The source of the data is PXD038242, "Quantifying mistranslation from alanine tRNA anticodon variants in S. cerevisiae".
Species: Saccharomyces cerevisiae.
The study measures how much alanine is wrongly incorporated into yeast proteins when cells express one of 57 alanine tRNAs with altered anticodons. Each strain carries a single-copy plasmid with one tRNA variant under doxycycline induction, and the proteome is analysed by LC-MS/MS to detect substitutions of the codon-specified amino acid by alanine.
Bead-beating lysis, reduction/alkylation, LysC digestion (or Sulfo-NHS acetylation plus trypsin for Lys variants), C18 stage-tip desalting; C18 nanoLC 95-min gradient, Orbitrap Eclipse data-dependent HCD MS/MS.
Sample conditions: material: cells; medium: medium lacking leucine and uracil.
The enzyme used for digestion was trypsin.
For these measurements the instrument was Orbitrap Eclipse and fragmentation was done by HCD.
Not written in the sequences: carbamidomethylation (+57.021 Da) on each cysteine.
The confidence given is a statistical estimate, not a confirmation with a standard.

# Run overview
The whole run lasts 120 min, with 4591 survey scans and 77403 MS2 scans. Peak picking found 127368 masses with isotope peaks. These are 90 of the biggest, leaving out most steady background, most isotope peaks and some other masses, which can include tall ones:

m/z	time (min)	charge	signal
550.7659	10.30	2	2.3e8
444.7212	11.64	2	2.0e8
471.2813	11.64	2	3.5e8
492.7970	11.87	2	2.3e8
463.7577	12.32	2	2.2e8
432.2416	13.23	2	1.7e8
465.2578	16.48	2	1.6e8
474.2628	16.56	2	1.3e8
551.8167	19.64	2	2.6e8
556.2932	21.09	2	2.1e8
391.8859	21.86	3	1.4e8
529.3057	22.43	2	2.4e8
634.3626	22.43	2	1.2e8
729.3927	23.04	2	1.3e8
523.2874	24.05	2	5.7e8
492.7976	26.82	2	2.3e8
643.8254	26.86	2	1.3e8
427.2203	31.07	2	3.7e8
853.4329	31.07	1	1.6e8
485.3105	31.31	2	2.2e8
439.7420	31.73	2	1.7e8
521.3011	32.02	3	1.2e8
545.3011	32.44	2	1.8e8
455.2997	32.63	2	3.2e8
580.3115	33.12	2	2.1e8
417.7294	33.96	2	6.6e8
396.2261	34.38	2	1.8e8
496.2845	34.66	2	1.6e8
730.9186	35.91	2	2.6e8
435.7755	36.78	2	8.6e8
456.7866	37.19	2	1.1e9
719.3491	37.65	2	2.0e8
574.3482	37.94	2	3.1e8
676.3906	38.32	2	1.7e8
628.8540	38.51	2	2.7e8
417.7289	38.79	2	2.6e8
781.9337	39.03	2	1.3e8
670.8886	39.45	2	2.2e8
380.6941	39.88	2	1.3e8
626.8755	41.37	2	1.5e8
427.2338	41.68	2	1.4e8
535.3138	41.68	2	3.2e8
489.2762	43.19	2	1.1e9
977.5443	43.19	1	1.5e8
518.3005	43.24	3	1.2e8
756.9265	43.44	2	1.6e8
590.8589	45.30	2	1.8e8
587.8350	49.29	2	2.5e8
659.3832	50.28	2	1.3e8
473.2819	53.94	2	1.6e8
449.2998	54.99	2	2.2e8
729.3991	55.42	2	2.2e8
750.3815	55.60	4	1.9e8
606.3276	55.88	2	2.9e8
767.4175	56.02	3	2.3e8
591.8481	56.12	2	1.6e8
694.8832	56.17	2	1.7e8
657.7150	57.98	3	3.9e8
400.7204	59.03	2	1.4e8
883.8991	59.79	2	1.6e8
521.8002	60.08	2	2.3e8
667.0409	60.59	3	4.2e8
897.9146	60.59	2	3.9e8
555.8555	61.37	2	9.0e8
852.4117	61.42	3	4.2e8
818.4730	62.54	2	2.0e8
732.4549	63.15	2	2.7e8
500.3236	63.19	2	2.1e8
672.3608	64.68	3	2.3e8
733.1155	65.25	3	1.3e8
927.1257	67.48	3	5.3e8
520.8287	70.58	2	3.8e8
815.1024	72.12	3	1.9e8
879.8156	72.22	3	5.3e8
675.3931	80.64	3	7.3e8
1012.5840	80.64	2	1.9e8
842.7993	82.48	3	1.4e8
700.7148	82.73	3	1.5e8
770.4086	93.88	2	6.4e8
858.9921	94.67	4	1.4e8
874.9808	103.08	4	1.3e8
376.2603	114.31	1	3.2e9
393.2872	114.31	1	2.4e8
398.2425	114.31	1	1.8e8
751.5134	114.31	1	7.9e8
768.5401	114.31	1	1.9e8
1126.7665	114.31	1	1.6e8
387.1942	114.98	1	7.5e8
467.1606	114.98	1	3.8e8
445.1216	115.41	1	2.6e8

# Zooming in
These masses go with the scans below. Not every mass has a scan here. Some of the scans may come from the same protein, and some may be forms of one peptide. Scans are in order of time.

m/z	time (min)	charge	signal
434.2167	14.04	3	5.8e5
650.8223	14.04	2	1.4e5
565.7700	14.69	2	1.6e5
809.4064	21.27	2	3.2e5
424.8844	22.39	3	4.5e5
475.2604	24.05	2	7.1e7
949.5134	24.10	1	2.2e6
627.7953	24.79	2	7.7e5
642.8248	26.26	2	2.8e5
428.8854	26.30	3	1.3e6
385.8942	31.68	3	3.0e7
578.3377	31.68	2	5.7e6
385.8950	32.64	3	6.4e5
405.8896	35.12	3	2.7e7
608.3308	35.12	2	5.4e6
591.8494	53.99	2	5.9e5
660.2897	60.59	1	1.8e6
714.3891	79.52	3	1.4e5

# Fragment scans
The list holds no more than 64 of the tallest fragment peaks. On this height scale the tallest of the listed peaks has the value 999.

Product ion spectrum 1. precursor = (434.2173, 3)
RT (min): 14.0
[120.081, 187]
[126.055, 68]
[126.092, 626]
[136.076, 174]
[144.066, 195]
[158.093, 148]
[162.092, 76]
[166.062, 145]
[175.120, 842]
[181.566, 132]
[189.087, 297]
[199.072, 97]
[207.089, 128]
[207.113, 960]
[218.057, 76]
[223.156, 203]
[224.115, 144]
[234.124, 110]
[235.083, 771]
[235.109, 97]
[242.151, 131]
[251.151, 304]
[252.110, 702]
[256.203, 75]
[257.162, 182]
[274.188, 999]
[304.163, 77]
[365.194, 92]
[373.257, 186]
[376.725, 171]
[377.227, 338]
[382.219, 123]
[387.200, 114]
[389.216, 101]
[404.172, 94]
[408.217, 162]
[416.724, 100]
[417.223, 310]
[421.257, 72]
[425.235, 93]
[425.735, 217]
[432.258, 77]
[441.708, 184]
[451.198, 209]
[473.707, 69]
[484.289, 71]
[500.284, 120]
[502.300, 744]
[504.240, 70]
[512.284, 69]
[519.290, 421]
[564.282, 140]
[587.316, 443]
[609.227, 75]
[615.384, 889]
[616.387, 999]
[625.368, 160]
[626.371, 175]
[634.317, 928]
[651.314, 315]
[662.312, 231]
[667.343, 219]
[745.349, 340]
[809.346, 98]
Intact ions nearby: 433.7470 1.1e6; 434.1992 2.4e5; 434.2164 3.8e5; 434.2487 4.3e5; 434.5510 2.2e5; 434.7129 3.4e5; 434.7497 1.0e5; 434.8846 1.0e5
Possible peptides:
1. AK(+42.01)LHM(+15.99)GTDDVR (confident)
From: Large ribosomal subunit protein eL31A (RPL31A, P0C2H8)
Marked peaks: 175.120 = y(1), 274.188 = y(2), 389.216 = y(3), 504.240 = y(4), 662.312 = y(6), 809.346 = y(7), 473.707 = y(8)++, 242.151 = b(2), 158.093 = y(1)-NH3, 257.162 = y(2)-NH3, 745.349 = y(7)-CH4SO, 441.708 = y(8)-CH4SO++, 126.092 = imm(K(ac)-NH3)

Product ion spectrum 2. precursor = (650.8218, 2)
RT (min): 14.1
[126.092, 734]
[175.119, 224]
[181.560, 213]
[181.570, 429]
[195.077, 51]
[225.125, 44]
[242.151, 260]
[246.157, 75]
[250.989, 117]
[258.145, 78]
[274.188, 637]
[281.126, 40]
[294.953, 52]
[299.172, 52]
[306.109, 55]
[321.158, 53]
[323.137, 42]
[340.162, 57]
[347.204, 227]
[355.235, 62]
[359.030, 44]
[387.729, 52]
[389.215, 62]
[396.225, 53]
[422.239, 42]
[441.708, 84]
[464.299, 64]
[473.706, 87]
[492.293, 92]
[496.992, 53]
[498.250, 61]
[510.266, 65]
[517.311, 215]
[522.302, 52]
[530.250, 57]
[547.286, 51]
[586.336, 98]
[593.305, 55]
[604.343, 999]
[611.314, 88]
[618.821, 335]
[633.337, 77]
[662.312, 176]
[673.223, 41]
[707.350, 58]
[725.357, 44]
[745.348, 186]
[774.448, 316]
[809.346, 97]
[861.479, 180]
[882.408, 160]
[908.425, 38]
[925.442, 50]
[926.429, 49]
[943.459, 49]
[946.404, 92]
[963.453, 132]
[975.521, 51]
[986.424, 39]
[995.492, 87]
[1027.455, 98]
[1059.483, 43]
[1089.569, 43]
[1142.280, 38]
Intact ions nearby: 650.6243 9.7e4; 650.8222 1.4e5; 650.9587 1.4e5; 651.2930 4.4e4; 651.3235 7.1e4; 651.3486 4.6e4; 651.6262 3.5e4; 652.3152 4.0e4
Same neutral mass as scan 1, at another charge and at about the same time. Recurring here: scan 1's b(2), y(1), y(2), y(3), y(6), y(7) and y(8)++.
Possible peptides:
1. AK(+42.01)LHM(+15.99)GTDDVR (confident)
From: Large ribosomal subunit protein eL31A (RPL31A, P0C2H8)
Marked peaks: 175.119 = y(1), 274.188 = y(2), 389.215 = y(3), 662.312 = y(6), 809.346 = y(7), 946.404 = y(8), 473.706 = y(8)++, 1059.483 = y(9), 530.250 = y(9)++, 242.151 = b(2), 355.235 = b(3), 492.293 = b(4), 1027.455 = b(9), 745.348 = y(7)-CH4SO, 882.408 = y(8)-CH4SO, 441.708 = y(8)-CH4SO++, 995.492 = y(9)-CH4SO, 498.250 = y(9)-CH4SO++, 225.125 = b(2)-NH3, 340.162 = b(6)-NH3++, 963.453 = b(9)-CH4SO, 464.299 = a(4), 618.821 = precursor-CH4SO++, 126.092 = imm(K(ac)-NH3)

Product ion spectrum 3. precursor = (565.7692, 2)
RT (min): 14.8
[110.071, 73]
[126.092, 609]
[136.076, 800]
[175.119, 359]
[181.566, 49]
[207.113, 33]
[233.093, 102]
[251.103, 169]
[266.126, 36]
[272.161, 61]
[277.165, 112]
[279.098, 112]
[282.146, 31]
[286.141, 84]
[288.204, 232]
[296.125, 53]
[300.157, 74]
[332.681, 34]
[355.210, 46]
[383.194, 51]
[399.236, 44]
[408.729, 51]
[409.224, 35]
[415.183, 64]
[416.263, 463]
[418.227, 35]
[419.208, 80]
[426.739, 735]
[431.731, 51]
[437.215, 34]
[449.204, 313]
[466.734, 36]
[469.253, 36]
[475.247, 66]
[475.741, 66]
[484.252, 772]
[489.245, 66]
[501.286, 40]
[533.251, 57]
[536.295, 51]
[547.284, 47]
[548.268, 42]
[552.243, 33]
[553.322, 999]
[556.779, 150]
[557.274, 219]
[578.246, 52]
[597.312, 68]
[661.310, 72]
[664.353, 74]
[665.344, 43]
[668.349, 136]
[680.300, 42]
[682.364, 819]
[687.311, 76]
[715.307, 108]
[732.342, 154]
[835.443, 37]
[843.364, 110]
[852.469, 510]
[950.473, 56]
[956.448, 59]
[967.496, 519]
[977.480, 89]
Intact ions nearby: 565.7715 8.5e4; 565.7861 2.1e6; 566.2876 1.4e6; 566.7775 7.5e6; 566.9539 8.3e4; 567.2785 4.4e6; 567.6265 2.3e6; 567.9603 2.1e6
Possible peptides: none found

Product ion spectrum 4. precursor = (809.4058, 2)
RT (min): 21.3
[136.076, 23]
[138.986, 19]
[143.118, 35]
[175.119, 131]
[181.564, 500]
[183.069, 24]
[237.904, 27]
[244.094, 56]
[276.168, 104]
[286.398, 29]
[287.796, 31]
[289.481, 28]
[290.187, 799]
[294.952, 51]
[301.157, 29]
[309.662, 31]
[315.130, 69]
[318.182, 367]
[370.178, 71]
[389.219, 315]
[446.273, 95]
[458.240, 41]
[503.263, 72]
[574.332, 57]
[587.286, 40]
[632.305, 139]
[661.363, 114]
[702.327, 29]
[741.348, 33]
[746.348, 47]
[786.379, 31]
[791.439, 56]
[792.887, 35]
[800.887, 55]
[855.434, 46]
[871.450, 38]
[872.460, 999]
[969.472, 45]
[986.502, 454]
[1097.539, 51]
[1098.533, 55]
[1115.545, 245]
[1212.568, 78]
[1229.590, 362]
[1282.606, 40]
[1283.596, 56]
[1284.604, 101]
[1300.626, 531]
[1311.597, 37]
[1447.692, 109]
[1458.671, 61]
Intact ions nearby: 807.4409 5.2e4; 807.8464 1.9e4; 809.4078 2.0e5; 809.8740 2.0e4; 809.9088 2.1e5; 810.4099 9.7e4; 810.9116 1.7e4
Possible peptides: none found

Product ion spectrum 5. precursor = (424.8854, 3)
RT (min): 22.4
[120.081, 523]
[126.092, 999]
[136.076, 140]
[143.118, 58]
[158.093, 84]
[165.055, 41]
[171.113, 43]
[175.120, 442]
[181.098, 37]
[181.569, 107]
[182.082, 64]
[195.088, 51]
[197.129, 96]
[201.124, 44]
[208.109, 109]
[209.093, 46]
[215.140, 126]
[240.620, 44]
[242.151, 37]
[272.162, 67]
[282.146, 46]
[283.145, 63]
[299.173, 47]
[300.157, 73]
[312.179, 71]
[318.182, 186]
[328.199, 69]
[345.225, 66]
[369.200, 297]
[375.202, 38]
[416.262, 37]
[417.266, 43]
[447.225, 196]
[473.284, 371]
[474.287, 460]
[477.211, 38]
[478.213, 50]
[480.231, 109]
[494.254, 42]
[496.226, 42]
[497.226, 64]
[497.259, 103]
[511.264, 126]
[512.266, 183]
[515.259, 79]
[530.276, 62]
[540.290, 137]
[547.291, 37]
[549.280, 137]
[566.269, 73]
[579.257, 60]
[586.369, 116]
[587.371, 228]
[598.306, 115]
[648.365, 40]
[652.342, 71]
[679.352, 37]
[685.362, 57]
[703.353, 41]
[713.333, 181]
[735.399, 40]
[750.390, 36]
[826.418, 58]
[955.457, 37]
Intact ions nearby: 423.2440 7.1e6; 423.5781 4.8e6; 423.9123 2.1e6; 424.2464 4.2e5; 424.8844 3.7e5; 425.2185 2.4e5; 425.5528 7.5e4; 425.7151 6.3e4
Possible peptides:
1. FK(+42.01)EIDTQGHR (probable)
From: Vacuolar protein sorting-associated protein 45 (VPS45, P38932)
Marked peaks: 175.120 = y(1), 312.179 = y(2), 369.200 = y(3), 497.259 = y(4), 598.306 = y(5), 713.333 = y(6), 826.418 = y(7), 955.457 = y(8), 318.182 = b(2), 447.225 = b(3), 158.093 = y(1)-NH3, 480.231 = y(4)-NH3, 240.620 = y(4)-NH3++, 120.081 = imm(F), 126.092 = imm(K(ac)-NH3), 143.118 = imm(K(ac))

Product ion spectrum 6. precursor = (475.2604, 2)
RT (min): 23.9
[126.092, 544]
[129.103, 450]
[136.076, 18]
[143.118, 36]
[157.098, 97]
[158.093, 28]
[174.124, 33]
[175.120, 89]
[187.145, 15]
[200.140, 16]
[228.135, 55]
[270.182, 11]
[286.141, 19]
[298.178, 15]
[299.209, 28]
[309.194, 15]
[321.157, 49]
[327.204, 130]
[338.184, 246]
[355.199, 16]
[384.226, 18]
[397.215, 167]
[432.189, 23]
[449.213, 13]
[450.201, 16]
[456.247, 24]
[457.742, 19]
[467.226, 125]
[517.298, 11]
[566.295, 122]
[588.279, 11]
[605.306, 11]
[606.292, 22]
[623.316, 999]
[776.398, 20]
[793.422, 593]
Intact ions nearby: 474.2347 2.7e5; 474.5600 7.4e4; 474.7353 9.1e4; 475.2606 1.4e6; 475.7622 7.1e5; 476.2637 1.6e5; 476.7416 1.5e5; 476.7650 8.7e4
Possible peptides:
1. GVK(+42.01)GVEYR (confident)
From: Large ribosomal subunit protein eL31A (RPL31A, P0C2H8) (or a close relative)
Marked peaks: 175.120 = y(1), 338.184 = y(2), 467.226 = y(3), 566.295 = y(4), 623.316 = y(5), 793.422 = y(6), 397.215 = y(6)++, 157.098 = b(2), 327.204 = b(3), 384.226 = b(4), 158.093 = y(1)-NH3, 321.157 = y(2)-NH3, 449.213 = y(3)-H2O, 450.201 = y(3)-NH3, 605.306 = y(5)-H2O, 606.292 = y(5)-NH3, 776.398 = y(6)-NH3, 309.194 = b(3)-H2O, 129.103 = a(2), 299.209 = a(3), 200.140 = internal K(+42.01)G-CO, 228.135 = internal K(+42.01)G, 270.182 = internal VK(+42.01), 286.141 = internal GVE, 456.247 = internal K(+42.01)GVE, 126.092 = imm(K(ac)-NH3), 136.076 = imm(Y), 143.118 = imm(K(ac))

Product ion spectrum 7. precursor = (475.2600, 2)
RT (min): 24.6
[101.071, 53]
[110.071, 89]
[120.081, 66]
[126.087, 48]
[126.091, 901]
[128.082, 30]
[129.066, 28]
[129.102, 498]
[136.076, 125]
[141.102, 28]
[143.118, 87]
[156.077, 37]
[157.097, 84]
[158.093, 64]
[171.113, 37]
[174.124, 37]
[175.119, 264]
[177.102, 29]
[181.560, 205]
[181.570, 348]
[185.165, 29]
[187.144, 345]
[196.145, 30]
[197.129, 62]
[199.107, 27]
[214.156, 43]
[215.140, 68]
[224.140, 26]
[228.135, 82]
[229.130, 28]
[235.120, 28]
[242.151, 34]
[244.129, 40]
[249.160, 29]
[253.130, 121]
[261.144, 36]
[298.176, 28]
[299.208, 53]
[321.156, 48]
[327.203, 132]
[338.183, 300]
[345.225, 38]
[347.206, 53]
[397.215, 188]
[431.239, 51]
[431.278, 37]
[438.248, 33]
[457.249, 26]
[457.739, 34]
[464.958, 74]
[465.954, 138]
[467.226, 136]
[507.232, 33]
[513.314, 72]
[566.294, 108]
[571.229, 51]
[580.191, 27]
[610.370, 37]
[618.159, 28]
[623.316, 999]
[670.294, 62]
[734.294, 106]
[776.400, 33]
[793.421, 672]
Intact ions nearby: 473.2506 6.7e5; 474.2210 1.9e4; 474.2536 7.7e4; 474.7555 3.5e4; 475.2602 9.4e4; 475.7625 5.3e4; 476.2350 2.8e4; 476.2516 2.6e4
The same precursor as scan 6. Shared peaks include scan 6's b(3), y(1), y(2), y(3), y(4), y(5), y(6) and y(6)++.
Possible peptides:
1. GVK(+42.01)GVEYR (confident)
From: Large ribosomal subunit protein eL31A (RPL31A, P0C2H8) (or a close relative)
Marked peaks: 175.119 = y(1), 338.183 = y(2), 467.226 = y(3), 566.294 = y(4), 623.316 = y(5), 793.421 = y(6), 397.215 = y(6)++, 157.097 = b(2), 327.203 = b(3), 242.151 = b(5)++, 158.093 = y(1)-NH3, 321.156 = y(2)-NH3, 776.400 = y(6)-NH3, 129.102 = a(2), 299.208 = a(3), 228.135 = internal K(+42.01)G, 126.091 = imm(K(ac)-NH3), 136.076 = imm(Y), 143.118 = imm(K(ac))

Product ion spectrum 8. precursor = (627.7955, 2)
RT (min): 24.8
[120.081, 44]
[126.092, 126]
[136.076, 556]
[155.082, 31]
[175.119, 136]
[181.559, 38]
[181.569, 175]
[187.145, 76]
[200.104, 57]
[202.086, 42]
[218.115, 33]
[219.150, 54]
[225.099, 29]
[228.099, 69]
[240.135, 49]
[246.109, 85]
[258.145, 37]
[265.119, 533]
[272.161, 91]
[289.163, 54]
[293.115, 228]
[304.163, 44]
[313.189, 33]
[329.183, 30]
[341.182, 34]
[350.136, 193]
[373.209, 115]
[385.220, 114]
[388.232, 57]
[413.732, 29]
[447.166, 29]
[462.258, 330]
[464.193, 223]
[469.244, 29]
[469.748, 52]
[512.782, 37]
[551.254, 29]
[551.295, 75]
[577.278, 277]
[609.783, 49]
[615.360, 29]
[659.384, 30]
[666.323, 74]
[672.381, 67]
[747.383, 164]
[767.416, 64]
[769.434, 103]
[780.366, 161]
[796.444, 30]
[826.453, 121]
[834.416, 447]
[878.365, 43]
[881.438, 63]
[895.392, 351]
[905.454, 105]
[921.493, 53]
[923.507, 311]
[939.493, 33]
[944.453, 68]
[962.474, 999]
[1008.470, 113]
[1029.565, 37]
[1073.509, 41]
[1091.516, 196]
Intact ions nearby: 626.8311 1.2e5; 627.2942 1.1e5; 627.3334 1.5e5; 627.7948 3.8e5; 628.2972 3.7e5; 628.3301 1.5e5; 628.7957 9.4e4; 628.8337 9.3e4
Possible peptides:
1. YEGASK(+42.01)ICER (confident)
From: Vacuolar protein sorting-associated protein 45 (VPS45, P38932)
Marked peaks: 175.119 = y(1), 304.163 = y(2), 464.193 = y(3), 577.278 = y(4), 747.383 = y(5), 834.416 = y(6), 905.454 = y(7), 962.474 = y(8), 1091.516 = y(9), 293.115 = b(2), 350.136 = b(3), 447.166 = y(3)-NH3, 1073.509 = y(9)-H2O, 265.119 = a(2), 240.135 = internal SK(+42.01)-H2O, 258.145 = internal SK(+42.01), 329.183 = internal ASK(+42.01), 126.092 = imm(K(ac)-NH3), 136.076 = imm(Y)

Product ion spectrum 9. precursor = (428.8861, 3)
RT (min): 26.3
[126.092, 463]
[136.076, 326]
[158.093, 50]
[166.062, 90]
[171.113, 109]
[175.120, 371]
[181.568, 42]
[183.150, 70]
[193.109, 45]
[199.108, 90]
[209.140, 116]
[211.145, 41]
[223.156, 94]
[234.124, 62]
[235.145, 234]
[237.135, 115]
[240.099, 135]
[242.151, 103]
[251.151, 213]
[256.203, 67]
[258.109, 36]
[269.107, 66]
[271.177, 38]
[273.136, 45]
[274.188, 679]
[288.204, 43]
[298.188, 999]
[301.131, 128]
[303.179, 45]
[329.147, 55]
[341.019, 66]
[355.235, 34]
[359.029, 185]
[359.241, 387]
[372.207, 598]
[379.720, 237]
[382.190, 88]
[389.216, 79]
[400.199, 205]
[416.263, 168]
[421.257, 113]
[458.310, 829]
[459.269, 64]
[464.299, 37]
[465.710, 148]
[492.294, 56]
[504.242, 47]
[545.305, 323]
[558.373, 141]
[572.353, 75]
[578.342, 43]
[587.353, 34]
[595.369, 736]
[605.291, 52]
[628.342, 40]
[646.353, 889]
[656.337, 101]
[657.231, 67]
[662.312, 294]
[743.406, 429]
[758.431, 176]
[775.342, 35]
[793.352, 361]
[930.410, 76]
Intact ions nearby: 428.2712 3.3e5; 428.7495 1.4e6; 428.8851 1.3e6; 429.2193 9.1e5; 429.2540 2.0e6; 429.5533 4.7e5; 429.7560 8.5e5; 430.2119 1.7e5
Against scan 2, this peptide measures about 15.99 Da lighter. Shared peaks include that scan's b(2), b(3), b(4), y(1), y(2), y(3) and y(6). Moved by the same mass, divided by the ion's charge: that scan's y(7) to 793.352, y(8) to 930.410, y(8)++ to 465.710.
Possible peptides:
1. AK(+42.01)LHMGTDDVR (confident)
From: Large ribosomal subunit protein eL31A (RPL31A, P0C2H8)
Marked peaks: 175.120 = y(1), 274.188 = y(2), 389.216 = y(3), 504.242 = y(4), 605.291 = y(5), 662.312 = y(6), 793.352 = y(7), 930.410 = y(8), 465.710 = y(8)++, 242.151 = b(2), 355.235 = b(3), 492.294 = b(4), 158.093 = y(1)-NH3, 775.342 = y(7)-H2O, 464.299 = a(4), 126.092 = imm(K(ac)-NH3)

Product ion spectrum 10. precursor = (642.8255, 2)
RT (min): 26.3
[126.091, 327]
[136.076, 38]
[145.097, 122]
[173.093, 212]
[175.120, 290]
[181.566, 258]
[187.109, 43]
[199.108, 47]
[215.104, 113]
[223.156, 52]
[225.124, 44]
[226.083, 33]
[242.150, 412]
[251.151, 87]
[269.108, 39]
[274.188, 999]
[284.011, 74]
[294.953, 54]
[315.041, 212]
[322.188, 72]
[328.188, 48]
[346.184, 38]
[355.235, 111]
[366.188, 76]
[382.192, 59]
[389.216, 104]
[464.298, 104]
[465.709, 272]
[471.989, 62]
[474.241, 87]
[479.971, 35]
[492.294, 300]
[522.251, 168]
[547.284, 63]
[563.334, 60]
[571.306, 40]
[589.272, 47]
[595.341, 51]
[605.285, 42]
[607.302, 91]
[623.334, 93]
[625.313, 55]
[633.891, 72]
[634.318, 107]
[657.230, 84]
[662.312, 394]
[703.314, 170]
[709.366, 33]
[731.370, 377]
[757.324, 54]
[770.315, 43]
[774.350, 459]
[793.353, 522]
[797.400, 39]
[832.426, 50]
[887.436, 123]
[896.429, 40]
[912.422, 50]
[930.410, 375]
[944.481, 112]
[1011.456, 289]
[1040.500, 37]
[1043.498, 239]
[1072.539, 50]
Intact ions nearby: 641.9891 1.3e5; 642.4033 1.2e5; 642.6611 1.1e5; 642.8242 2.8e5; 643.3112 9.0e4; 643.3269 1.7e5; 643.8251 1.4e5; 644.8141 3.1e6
The same neutral mass as scan 9, at another charge and at about the same time. The peaks in common include scan 9's y(1), y(2), y(3), y(5), y(6), y(7), y(8) and y(8)++.
Possible peptides:
1. AK(+42.01)LHMGTDDVR (confident)
From: Large ribosomal subunit protein eL31A (RPL31A, P0C2H8)
Marked peaks: 175.120 = y(1), 274.188 = y(2), 389.216 = y(3), 605.285 = y(5), 662.312 = y(6), 793.353 = y(7), 930.410 = y(8), 465.709 = y(8)++, 1043.498 = y(9), 522.251 = y(9)++, 607.302 = y(10)++, 242.150 = b(2), 355.235 = b(3), 492.294 = b(4), 623.334 = b(5), 896.429 = b(8), 1011.456 = b(9), 225.124 = b(2)-NH3, 464.298 = a(4), 595.341 = a(5), 187.109 = internal DV-CO, 215.104 = internal DV, 223.156 = internal LH-CO, 251.151 = internal LH, 269.108 = internal HM, 382.192 = internal LHM, 126.091 = imm(K(ac)-NH3)

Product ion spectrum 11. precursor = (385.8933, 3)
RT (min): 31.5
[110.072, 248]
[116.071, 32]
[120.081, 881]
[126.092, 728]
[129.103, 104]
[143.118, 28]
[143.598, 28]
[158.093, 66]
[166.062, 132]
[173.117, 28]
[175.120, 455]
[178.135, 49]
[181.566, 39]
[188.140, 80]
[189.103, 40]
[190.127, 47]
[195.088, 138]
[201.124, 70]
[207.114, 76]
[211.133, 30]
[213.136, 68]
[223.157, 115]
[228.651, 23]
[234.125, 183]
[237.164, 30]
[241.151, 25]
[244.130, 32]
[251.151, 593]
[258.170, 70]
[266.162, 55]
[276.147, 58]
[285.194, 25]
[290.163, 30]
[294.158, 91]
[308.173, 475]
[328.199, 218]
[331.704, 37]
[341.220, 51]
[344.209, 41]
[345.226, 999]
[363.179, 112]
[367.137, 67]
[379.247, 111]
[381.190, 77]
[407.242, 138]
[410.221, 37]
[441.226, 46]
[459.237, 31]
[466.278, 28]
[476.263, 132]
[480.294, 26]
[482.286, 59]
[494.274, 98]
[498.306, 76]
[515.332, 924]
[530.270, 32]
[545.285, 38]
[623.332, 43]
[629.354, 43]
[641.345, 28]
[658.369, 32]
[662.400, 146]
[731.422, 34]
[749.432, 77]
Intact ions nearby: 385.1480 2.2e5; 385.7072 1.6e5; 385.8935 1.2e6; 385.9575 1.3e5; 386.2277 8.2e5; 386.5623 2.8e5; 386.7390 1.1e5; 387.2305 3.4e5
Possible peptides:
1. LHGVSFK(+42.01)K(+42.01)R (probable)
From: Large ribosomal subunit protein eL31A (RPL31A, P0C2H8) (or a close relative)
Marked peaks: 175.120 = y(1), 345.226 = y(2), 173.117 = y(2)++, 515.332 = y(3), 258.170 = y(3)++, 662.400 = y(4), 331.704 = y(4)++, 749.432 = y(5), 251.151 = b(2), 308.173 = b(3), 407.242 = b(4), 494.274 = b(5), 641.345 = b(6), 158.093 = y(1)-NH3, 328.199 = y(2)-NH3, 498.306 = y(3)-NH3, 731.422 = y(5)-H2O, 290.163 = b(3)-H2O, 476.263 = b(5)-H2O, 623.332 = b(6)-H2O, 223.157 = a(2), 379.247 = a(4), 466.278 = a(5), 195.088 = internal HG, 244.130 = internal GVS, 294.158 = internal HGV, 341.220 = internal K(+42.01)K(+42.01), 381.190 = internal HGVS, 110.072 = imm(H), 120.081 = imm(F), 126.092 = imm(K(ac)-NH3), 143.118 = imm(K(ac))

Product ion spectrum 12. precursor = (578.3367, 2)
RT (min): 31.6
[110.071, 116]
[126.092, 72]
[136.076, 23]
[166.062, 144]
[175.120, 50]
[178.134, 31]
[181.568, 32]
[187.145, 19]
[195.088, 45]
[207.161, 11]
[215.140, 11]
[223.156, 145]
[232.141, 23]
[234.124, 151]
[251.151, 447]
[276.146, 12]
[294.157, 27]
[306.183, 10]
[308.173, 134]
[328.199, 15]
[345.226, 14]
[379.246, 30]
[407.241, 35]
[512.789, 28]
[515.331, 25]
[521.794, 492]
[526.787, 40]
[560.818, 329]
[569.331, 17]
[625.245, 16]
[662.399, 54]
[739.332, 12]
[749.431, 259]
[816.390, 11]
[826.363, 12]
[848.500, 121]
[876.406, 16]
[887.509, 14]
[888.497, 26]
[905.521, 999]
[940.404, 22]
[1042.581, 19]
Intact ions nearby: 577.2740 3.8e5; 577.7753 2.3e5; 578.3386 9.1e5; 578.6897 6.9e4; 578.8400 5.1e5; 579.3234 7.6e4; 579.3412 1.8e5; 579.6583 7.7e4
The same neutral mass as scan 11, at another charge and at about the same time. Recurring here: that scan's b(2), b(3), b(4), y(1), y(2), y(3), y(4) and y(5).
Possible peptides:
1. LHGVSFK(+42.01)K(+42.01)R (probable)
From: Large ribosomal subunit protein eL31A (RPL31A, P0C2H8) (or a close relative)
Marked peaks: 175.120 = y(1), 345.226 = y(2), 515.331 = y(3), 662.399 = y(4), 749.431 = y(5), 848.500 = y(6), 905.521 = y(7), 1042.581 = y(8), 521.794 = y(8)++, 251.151 = b(2), 308.173 = b(3), 407.241 = b(4), 328.199 = y(2)-NH3, 887.509 = y(7)-H2O, 888.497 = y(7)-NH3, 512.789 = y(8)-H2O++, 223.156 = a(2), 379.246 = a(4), 569.331 = precursor-H2O++, 195.088 = internal HG, 294.157 = internal HGV, 110.071 = imm(H), 126.092 = imm(K(ac)-NH3)

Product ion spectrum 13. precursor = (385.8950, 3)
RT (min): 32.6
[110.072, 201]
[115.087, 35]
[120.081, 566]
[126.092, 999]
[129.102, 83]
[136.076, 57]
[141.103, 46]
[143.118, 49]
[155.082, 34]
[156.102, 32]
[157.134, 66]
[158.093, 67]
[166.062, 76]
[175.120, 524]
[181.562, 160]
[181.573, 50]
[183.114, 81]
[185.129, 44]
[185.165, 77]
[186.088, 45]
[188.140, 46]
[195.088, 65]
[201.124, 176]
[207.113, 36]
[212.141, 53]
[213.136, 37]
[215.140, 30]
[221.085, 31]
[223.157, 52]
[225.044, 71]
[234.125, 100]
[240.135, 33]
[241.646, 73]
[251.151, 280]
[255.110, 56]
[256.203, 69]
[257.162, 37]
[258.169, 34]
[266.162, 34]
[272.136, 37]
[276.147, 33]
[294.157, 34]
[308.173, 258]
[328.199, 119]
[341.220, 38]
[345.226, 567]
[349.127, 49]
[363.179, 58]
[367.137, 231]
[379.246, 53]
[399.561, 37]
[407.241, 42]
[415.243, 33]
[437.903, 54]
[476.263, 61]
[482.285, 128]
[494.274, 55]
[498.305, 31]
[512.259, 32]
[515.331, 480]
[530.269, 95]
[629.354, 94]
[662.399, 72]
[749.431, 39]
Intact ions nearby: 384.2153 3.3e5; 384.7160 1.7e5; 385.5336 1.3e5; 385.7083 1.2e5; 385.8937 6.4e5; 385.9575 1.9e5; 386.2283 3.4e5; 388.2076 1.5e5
The same neutral mass as scan 12, in a different charge state. The peaks in common include scan 12's b(2), b(3), b(4), y(1), y(2), y(3), y(4) and y(5).
Possible peptides:
1. LHGVSFK(+42.01)K(+42.01)R (probable)
From: Large ribosomal subunit protein eL31A (RPL31A, P0C2H8) (or a close relative)
Marked peaks: 175.120 = y(1), 345.226 = y(2), 515.331 = y(3), 258.169 = y(3)++, 662.399 = y(4), 749.431 = y(5), 251.151 = b(2), 308.173 = b(3), 407.241 = b(4), 494.274 = b(5), 158.093 = y(1)-NH3, 328.199 = y(2)-NH3, 498.305 = y(3)-NH3, 476.263 = b(5)-H2O, 223.157 = a(2), 379.246 = a(4), 195.088 = internal HG, 294.157 = internal HGV, 341.220 = internal K(+42.01)K(+42.01), 110.072 = imm(H), 120.081 = imm(F), 126.092 = imm(K(ac)-NH3), 143.118 = imm(K(ac))

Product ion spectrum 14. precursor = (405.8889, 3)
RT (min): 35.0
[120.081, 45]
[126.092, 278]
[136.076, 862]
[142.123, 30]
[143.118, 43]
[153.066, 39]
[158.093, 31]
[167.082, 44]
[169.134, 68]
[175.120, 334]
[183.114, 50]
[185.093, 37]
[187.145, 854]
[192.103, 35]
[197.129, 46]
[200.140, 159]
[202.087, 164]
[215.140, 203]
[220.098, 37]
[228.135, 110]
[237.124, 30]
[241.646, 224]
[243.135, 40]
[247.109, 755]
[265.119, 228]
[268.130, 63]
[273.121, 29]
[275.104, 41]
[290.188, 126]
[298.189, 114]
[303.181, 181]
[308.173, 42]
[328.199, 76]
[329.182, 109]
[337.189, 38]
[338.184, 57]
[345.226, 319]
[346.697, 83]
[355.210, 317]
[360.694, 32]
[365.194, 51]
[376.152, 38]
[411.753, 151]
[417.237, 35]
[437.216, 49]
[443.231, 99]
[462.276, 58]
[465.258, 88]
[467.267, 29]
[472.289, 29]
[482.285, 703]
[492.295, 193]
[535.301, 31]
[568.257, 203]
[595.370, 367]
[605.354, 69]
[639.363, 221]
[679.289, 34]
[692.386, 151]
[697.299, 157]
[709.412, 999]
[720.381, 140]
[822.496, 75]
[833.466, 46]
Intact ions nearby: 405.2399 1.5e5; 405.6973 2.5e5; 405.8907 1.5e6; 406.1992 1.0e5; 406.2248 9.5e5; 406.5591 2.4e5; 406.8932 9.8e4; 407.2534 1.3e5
Possible peptides:
1. EYTINLHK(+42.01)R (confident)
From: Large ribosomal subunit protein eL31A (RPL31A, P0C2H8) (or a close relative)
Marked peaks: 175.120 = y(1), 345.226 = y(2), 482.285 = y(3), 241.646 = y(3)++, 595.370 = y(4), 298.189 = y(4)++, 709.412 = y(5), 355.210 = y(5)++, 822.496 = y(6), 411.753 = y(6)++, 462.276 = y(7)++, 158.093 = y(1)-NH3, 328.199 = y(2)-NH3, 465.258 = y(3)-NH3, 692.386 = y(5)-NH3, 346.697 = y(5)-NH3++, 535.301 = y(8)-NH3++, 275.104 = b(2)-H2O, 376.152 = b(3)-H2O, 265.119 = a(2), 187.145 = internal TI-CO, 197.129 = internal TI-H2O, 200.140 = internal IN-CO, 215.140 = internal TI, 228.135 = internal IN, 308.173 = internal HK(+42.01), 329.182 = internal TIN, 365.194 = internal NLH, 126.092 = imm(K(ac)-NH3), 136.076 = imm(Y), 143.118 = imm(K(ac))

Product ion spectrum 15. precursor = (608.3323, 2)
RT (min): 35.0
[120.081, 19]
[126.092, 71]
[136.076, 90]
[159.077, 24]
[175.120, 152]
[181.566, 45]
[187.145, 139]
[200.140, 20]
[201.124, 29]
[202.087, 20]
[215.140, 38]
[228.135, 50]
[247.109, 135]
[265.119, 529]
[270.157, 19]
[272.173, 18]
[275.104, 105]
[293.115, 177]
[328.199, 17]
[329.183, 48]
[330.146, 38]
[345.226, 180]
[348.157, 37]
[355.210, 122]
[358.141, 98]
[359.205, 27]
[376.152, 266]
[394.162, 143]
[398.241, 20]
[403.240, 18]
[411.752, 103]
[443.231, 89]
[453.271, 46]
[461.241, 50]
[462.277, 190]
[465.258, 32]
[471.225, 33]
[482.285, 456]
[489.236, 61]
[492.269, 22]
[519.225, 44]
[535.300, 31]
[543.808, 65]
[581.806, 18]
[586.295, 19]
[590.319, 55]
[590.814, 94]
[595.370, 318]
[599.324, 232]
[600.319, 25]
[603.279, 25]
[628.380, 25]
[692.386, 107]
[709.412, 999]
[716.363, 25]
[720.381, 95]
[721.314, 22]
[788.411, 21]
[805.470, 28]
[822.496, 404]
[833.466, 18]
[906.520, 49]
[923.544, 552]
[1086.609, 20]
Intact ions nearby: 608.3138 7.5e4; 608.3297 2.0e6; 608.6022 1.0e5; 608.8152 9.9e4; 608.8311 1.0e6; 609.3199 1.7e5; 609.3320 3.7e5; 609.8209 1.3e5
The same neutral mass as scan 14, at another charge and at about the same time. Shared peaks include scan 14's y(2), y(3), y(4), y(5), y(5)++, y(6), y(6)++ and y(7)++.
Possible peptides:
1. EYTINLHK(+42.01)R (confident)
From: Large ribosomal subunit protein eL31A (RPL31A, P0C2H8) (or a close relative)
Marked peaks: 175.120 = y(1), 345.226 = y(2), 482.285 = y(3), 595.370 = y(4), 709.412 = y(5), 355.210 = y(5)++, 822.496 = y(6), 411.752 = y(6)++, 923.544 = y(7), 462.277 = y(7)++, 1086.609 = y(8), 543.808 = y(8)++, 293.115 = b(2), 394.162 = b(3), 328.199 = y(2)-NH3, 465.258 = y(3)-NH3, 692.386 = y(5)-NH3, 805.470 = y(6)-NH3, 403.240 = y(6)-NH3++, 906.520 = y(7)-NH3, 453.271 = y(7)-H2O++, 535.300 = y(8)-NH3++, 275.104 = b(2)-H2O, 376.152 = b(3)-H2O, 489.236 = b(4)-H2O, 603.279 = b(5)-H2O, 716.363 = b(6)-H2O, 265.119 = a(2), 599.324 = precursor-H2O++, 187.145 = internal TI-CO, 200.140 = internal IN-CO, 215.140 = internal TI, 228.135 = internal IN, 329.183 = internal TIN, 126.092 = imm(K(ac)-NH3), 136.076 = imm(Y)

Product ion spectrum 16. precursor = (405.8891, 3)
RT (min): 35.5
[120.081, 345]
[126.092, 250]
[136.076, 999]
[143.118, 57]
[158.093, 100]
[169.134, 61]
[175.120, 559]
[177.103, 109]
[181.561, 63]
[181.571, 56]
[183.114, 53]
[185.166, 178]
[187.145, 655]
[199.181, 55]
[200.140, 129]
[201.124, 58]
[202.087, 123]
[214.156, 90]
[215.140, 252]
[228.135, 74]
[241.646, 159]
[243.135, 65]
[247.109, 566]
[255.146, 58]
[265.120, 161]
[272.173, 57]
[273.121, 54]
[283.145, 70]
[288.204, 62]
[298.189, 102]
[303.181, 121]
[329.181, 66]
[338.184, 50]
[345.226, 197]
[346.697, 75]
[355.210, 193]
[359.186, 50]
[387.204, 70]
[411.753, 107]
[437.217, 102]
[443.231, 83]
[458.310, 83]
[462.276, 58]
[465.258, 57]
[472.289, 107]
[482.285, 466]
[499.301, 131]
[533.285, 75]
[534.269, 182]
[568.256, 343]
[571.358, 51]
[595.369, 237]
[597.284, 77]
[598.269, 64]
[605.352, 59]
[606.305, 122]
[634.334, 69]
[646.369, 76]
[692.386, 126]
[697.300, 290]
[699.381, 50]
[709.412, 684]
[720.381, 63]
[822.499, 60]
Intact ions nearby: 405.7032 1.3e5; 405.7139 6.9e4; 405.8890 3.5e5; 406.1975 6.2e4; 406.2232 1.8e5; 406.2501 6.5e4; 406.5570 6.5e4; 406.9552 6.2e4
Same precursor as scan 14. Recurring here: that scan's y(3)++, y(4), y(4)++, y(5), y(5)++, y(6), y(6)++ and y(7)++.
Possible peptides:
1. EYTINLHK(+42.01)R (confident)
From: Large ribosomal subunit protein eL31A (RPL31A, P0C2H8) (or a close relative)
Marked peaks: 175.120 = y(1), 345.226 = y(2), 482.285 = y(3), 241.646 = y(3)++, 595.369 = y(4), 298.189 = y(4)++, 709.412 = y(5), 355.210 = y(5)++, 822.499 = y(6), 411.753 = y(6)++, 462.276 = y(7)++, 158.093 = y(1)-NH3, 465.258 = y(3)-NH3, 692.386 = y(5)-NH3, 346.697 = y(5)-NH3++, 265.120 = a(2), 187.145 = internal TI-CO, 200.140 = internal IN-CO, 215.140 = internal TI, 228.135 = internal IN, 329.181 = internal TIN, 126.092 = imm(K(ac)-NH3), 136.076 = imm(Y), 143.118 = imm(K(ac))

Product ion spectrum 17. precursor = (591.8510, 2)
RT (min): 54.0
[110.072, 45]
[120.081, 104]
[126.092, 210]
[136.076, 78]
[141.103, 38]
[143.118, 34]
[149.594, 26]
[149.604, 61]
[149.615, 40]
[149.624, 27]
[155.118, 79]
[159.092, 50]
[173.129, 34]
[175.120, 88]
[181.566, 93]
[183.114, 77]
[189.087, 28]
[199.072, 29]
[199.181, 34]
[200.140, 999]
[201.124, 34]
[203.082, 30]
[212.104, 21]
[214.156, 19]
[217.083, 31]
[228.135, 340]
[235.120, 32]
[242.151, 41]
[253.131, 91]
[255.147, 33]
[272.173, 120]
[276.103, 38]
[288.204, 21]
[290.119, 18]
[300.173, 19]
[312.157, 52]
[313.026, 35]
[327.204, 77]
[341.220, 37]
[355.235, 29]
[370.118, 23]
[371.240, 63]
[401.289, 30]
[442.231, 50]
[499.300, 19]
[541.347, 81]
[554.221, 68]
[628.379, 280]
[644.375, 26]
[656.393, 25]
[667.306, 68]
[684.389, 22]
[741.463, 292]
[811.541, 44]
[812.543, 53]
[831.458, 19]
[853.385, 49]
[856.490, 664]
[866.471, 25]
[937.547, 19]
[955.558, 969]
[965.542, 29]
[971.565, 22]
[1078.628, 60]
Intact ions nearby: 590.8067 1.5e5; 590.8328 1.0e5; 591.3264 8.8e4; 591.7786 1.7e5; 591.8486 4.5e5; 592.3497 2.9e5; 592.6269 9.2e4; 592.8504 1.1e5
Possible peptides:
1. NIVDLSK(+42.01)VPR (confident)
From: Vacuolar protein sorting-associated protein 45 (VPS45, P38932)
Marked peaks: 175.120 = y(1), 272.173 = y(2), 371.240 = y(3), 541.347 = y(4), 628.379 = y(5), 741.463 = y(6), 856.490 = y(7), 955.558 = y(8), 228.135 = b(2), 327.204 = b(3), 442.231 = b(4), 255.147 = y(2)-NH3, 937.547 = y(8)-H2O, 200.140 = a(2), 173.129 = internal LS-CO, 183.114 = internal LS-H2O, 201.124 = internal LS, 126.092 = imm(K(ac)-NH3), 143.118 = imm(K(ac))

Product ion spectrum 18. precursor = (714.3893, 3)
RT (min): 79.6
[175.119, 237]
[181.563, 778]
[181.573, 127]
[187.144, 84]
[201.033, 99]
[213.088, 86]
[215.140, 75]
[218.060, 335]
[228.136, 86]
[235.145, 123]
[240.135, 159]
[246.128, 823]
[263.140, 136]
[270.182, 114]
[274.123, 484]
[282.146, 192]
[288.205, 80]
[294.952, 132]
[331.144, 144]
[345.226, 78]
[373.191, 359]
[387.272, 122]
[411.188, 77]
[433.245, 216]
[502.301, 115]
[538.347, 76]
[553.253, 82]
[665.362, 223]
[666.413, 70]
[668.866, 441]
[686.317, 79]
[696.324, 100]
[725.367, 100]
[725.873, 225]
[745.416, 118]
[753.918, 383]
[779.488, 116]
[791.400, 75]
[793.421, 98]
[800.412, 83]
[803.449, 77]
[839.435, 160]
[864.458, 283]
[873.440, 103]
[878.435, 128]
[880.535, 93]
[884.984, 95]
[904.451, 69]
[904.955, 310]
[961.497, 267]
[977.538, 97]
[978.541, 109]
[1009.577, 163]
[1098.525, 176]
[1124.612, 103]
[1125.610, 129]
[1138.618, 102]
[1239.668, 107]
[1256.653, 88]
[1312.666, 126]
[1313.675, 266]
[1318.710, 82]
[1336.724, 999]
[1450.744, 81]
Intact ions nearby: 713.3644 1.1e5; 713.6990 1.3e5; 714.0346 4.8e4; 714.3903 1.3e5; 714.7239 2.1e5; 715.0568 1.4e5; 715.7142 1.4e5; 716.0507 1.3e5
Possible peptides:
1. CLVYVK(+42.01)PTEETLQHLLR (confident)
From: Vacuolar protein sorting-associated protein 45 (VPS45, P38932)
Marked peaks: 175.119 = y(1), 288.205 = y(2), 538.347 = y(4), 666.413 = y(5), 779.488 = y(6), 880.535 = y(7), 1009.577 = y(8), 1138.618 = y(9), 1239.668 = y(10), 1336.724 = y(11), 668.866 = y(11)++, 753.918 = y(12)++, 803.449 = y(13)++, 884.984 = y(14)++, 274.123 = b(2), 373.191 = b(3), 1318.710 = y(11)-H2O, 246.128 = a(2), 187.144 = internal TL-CO, 215.140 = internal TL, 235.145 = internal VY-CO, 263.140 = internal VY, 270.182 = internal VK(+42.01), 433.245 = internal YVK(+42.01)

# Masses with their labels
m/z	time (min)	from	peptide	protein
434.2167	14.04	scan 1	AK(+42.01)LHM(+15.99)GTDDVR	RPL31A
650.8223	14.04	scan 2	AK(+42.01)LHM(+15.99)GTDDVR	RPL31A
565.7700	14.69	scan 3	unlabelled	-
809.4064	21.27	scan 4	unlabelled	-
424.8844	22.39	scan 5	FK(+42.01)EIDTQGHR	VPS45
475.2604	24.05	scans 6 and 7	GVK(+42.01)GVEYR	RPL31A (or a close relative)
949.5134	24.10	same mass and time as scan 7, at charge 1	GVK(+42.01)GVEYR	RPL31A (or a close relative)
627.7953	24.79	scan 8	YEGASK(+42.01)ICER	VPS45
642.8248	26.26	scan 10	AK(+42.01)LHMGTDDVR	RPL31A
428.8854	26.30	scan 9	AK(+42.01)LHMGTDDVR	RPL31A
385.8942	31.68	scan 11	LHGVSFK(+42.01)K(+42.01)R	RPL31A (or a close relative)
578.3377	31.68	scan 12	LHGVSFK(+42.01)K(+42.01)R	RPL31A (or a close relative)
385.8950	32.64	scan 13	LHGVSFK(+42.01)K(+42.01)R	RPL31A (or a close relative)
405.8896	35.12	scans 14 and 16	EYTINLHK(+42.01)R	RPL31A (or a close relative)
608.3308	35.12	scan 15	EYTINLHK(+42.01)R	RPL31A (or a close relative)
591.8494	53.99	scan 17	NIVDLSK(+42.01)VPR	VPS45
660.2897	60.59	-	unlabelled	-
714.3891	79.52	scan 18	CLVYVK(+42.01)PTEETLQHLLR	VPS45

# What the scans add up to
- Scans 1, 2, 6, 7, 9, 10, 11, 12, 13, 14, 15 and 16: 4 peptides of Large ribosomal subunit protein eL31A (RPL31A, P0C2H8). These scans cover residues 11-28, 40-50 and 63-70 of its 113 residues. 3 of the peptides could also come from a close relative.
- Scans 5, 8, 17 and 18: 4 peptides of Vacuolar protein sorting-associated protein 45 (VPS45, P38932). These scans cover residues 78-94, 190-199, 259-268 and 504-513 of its 577 residues.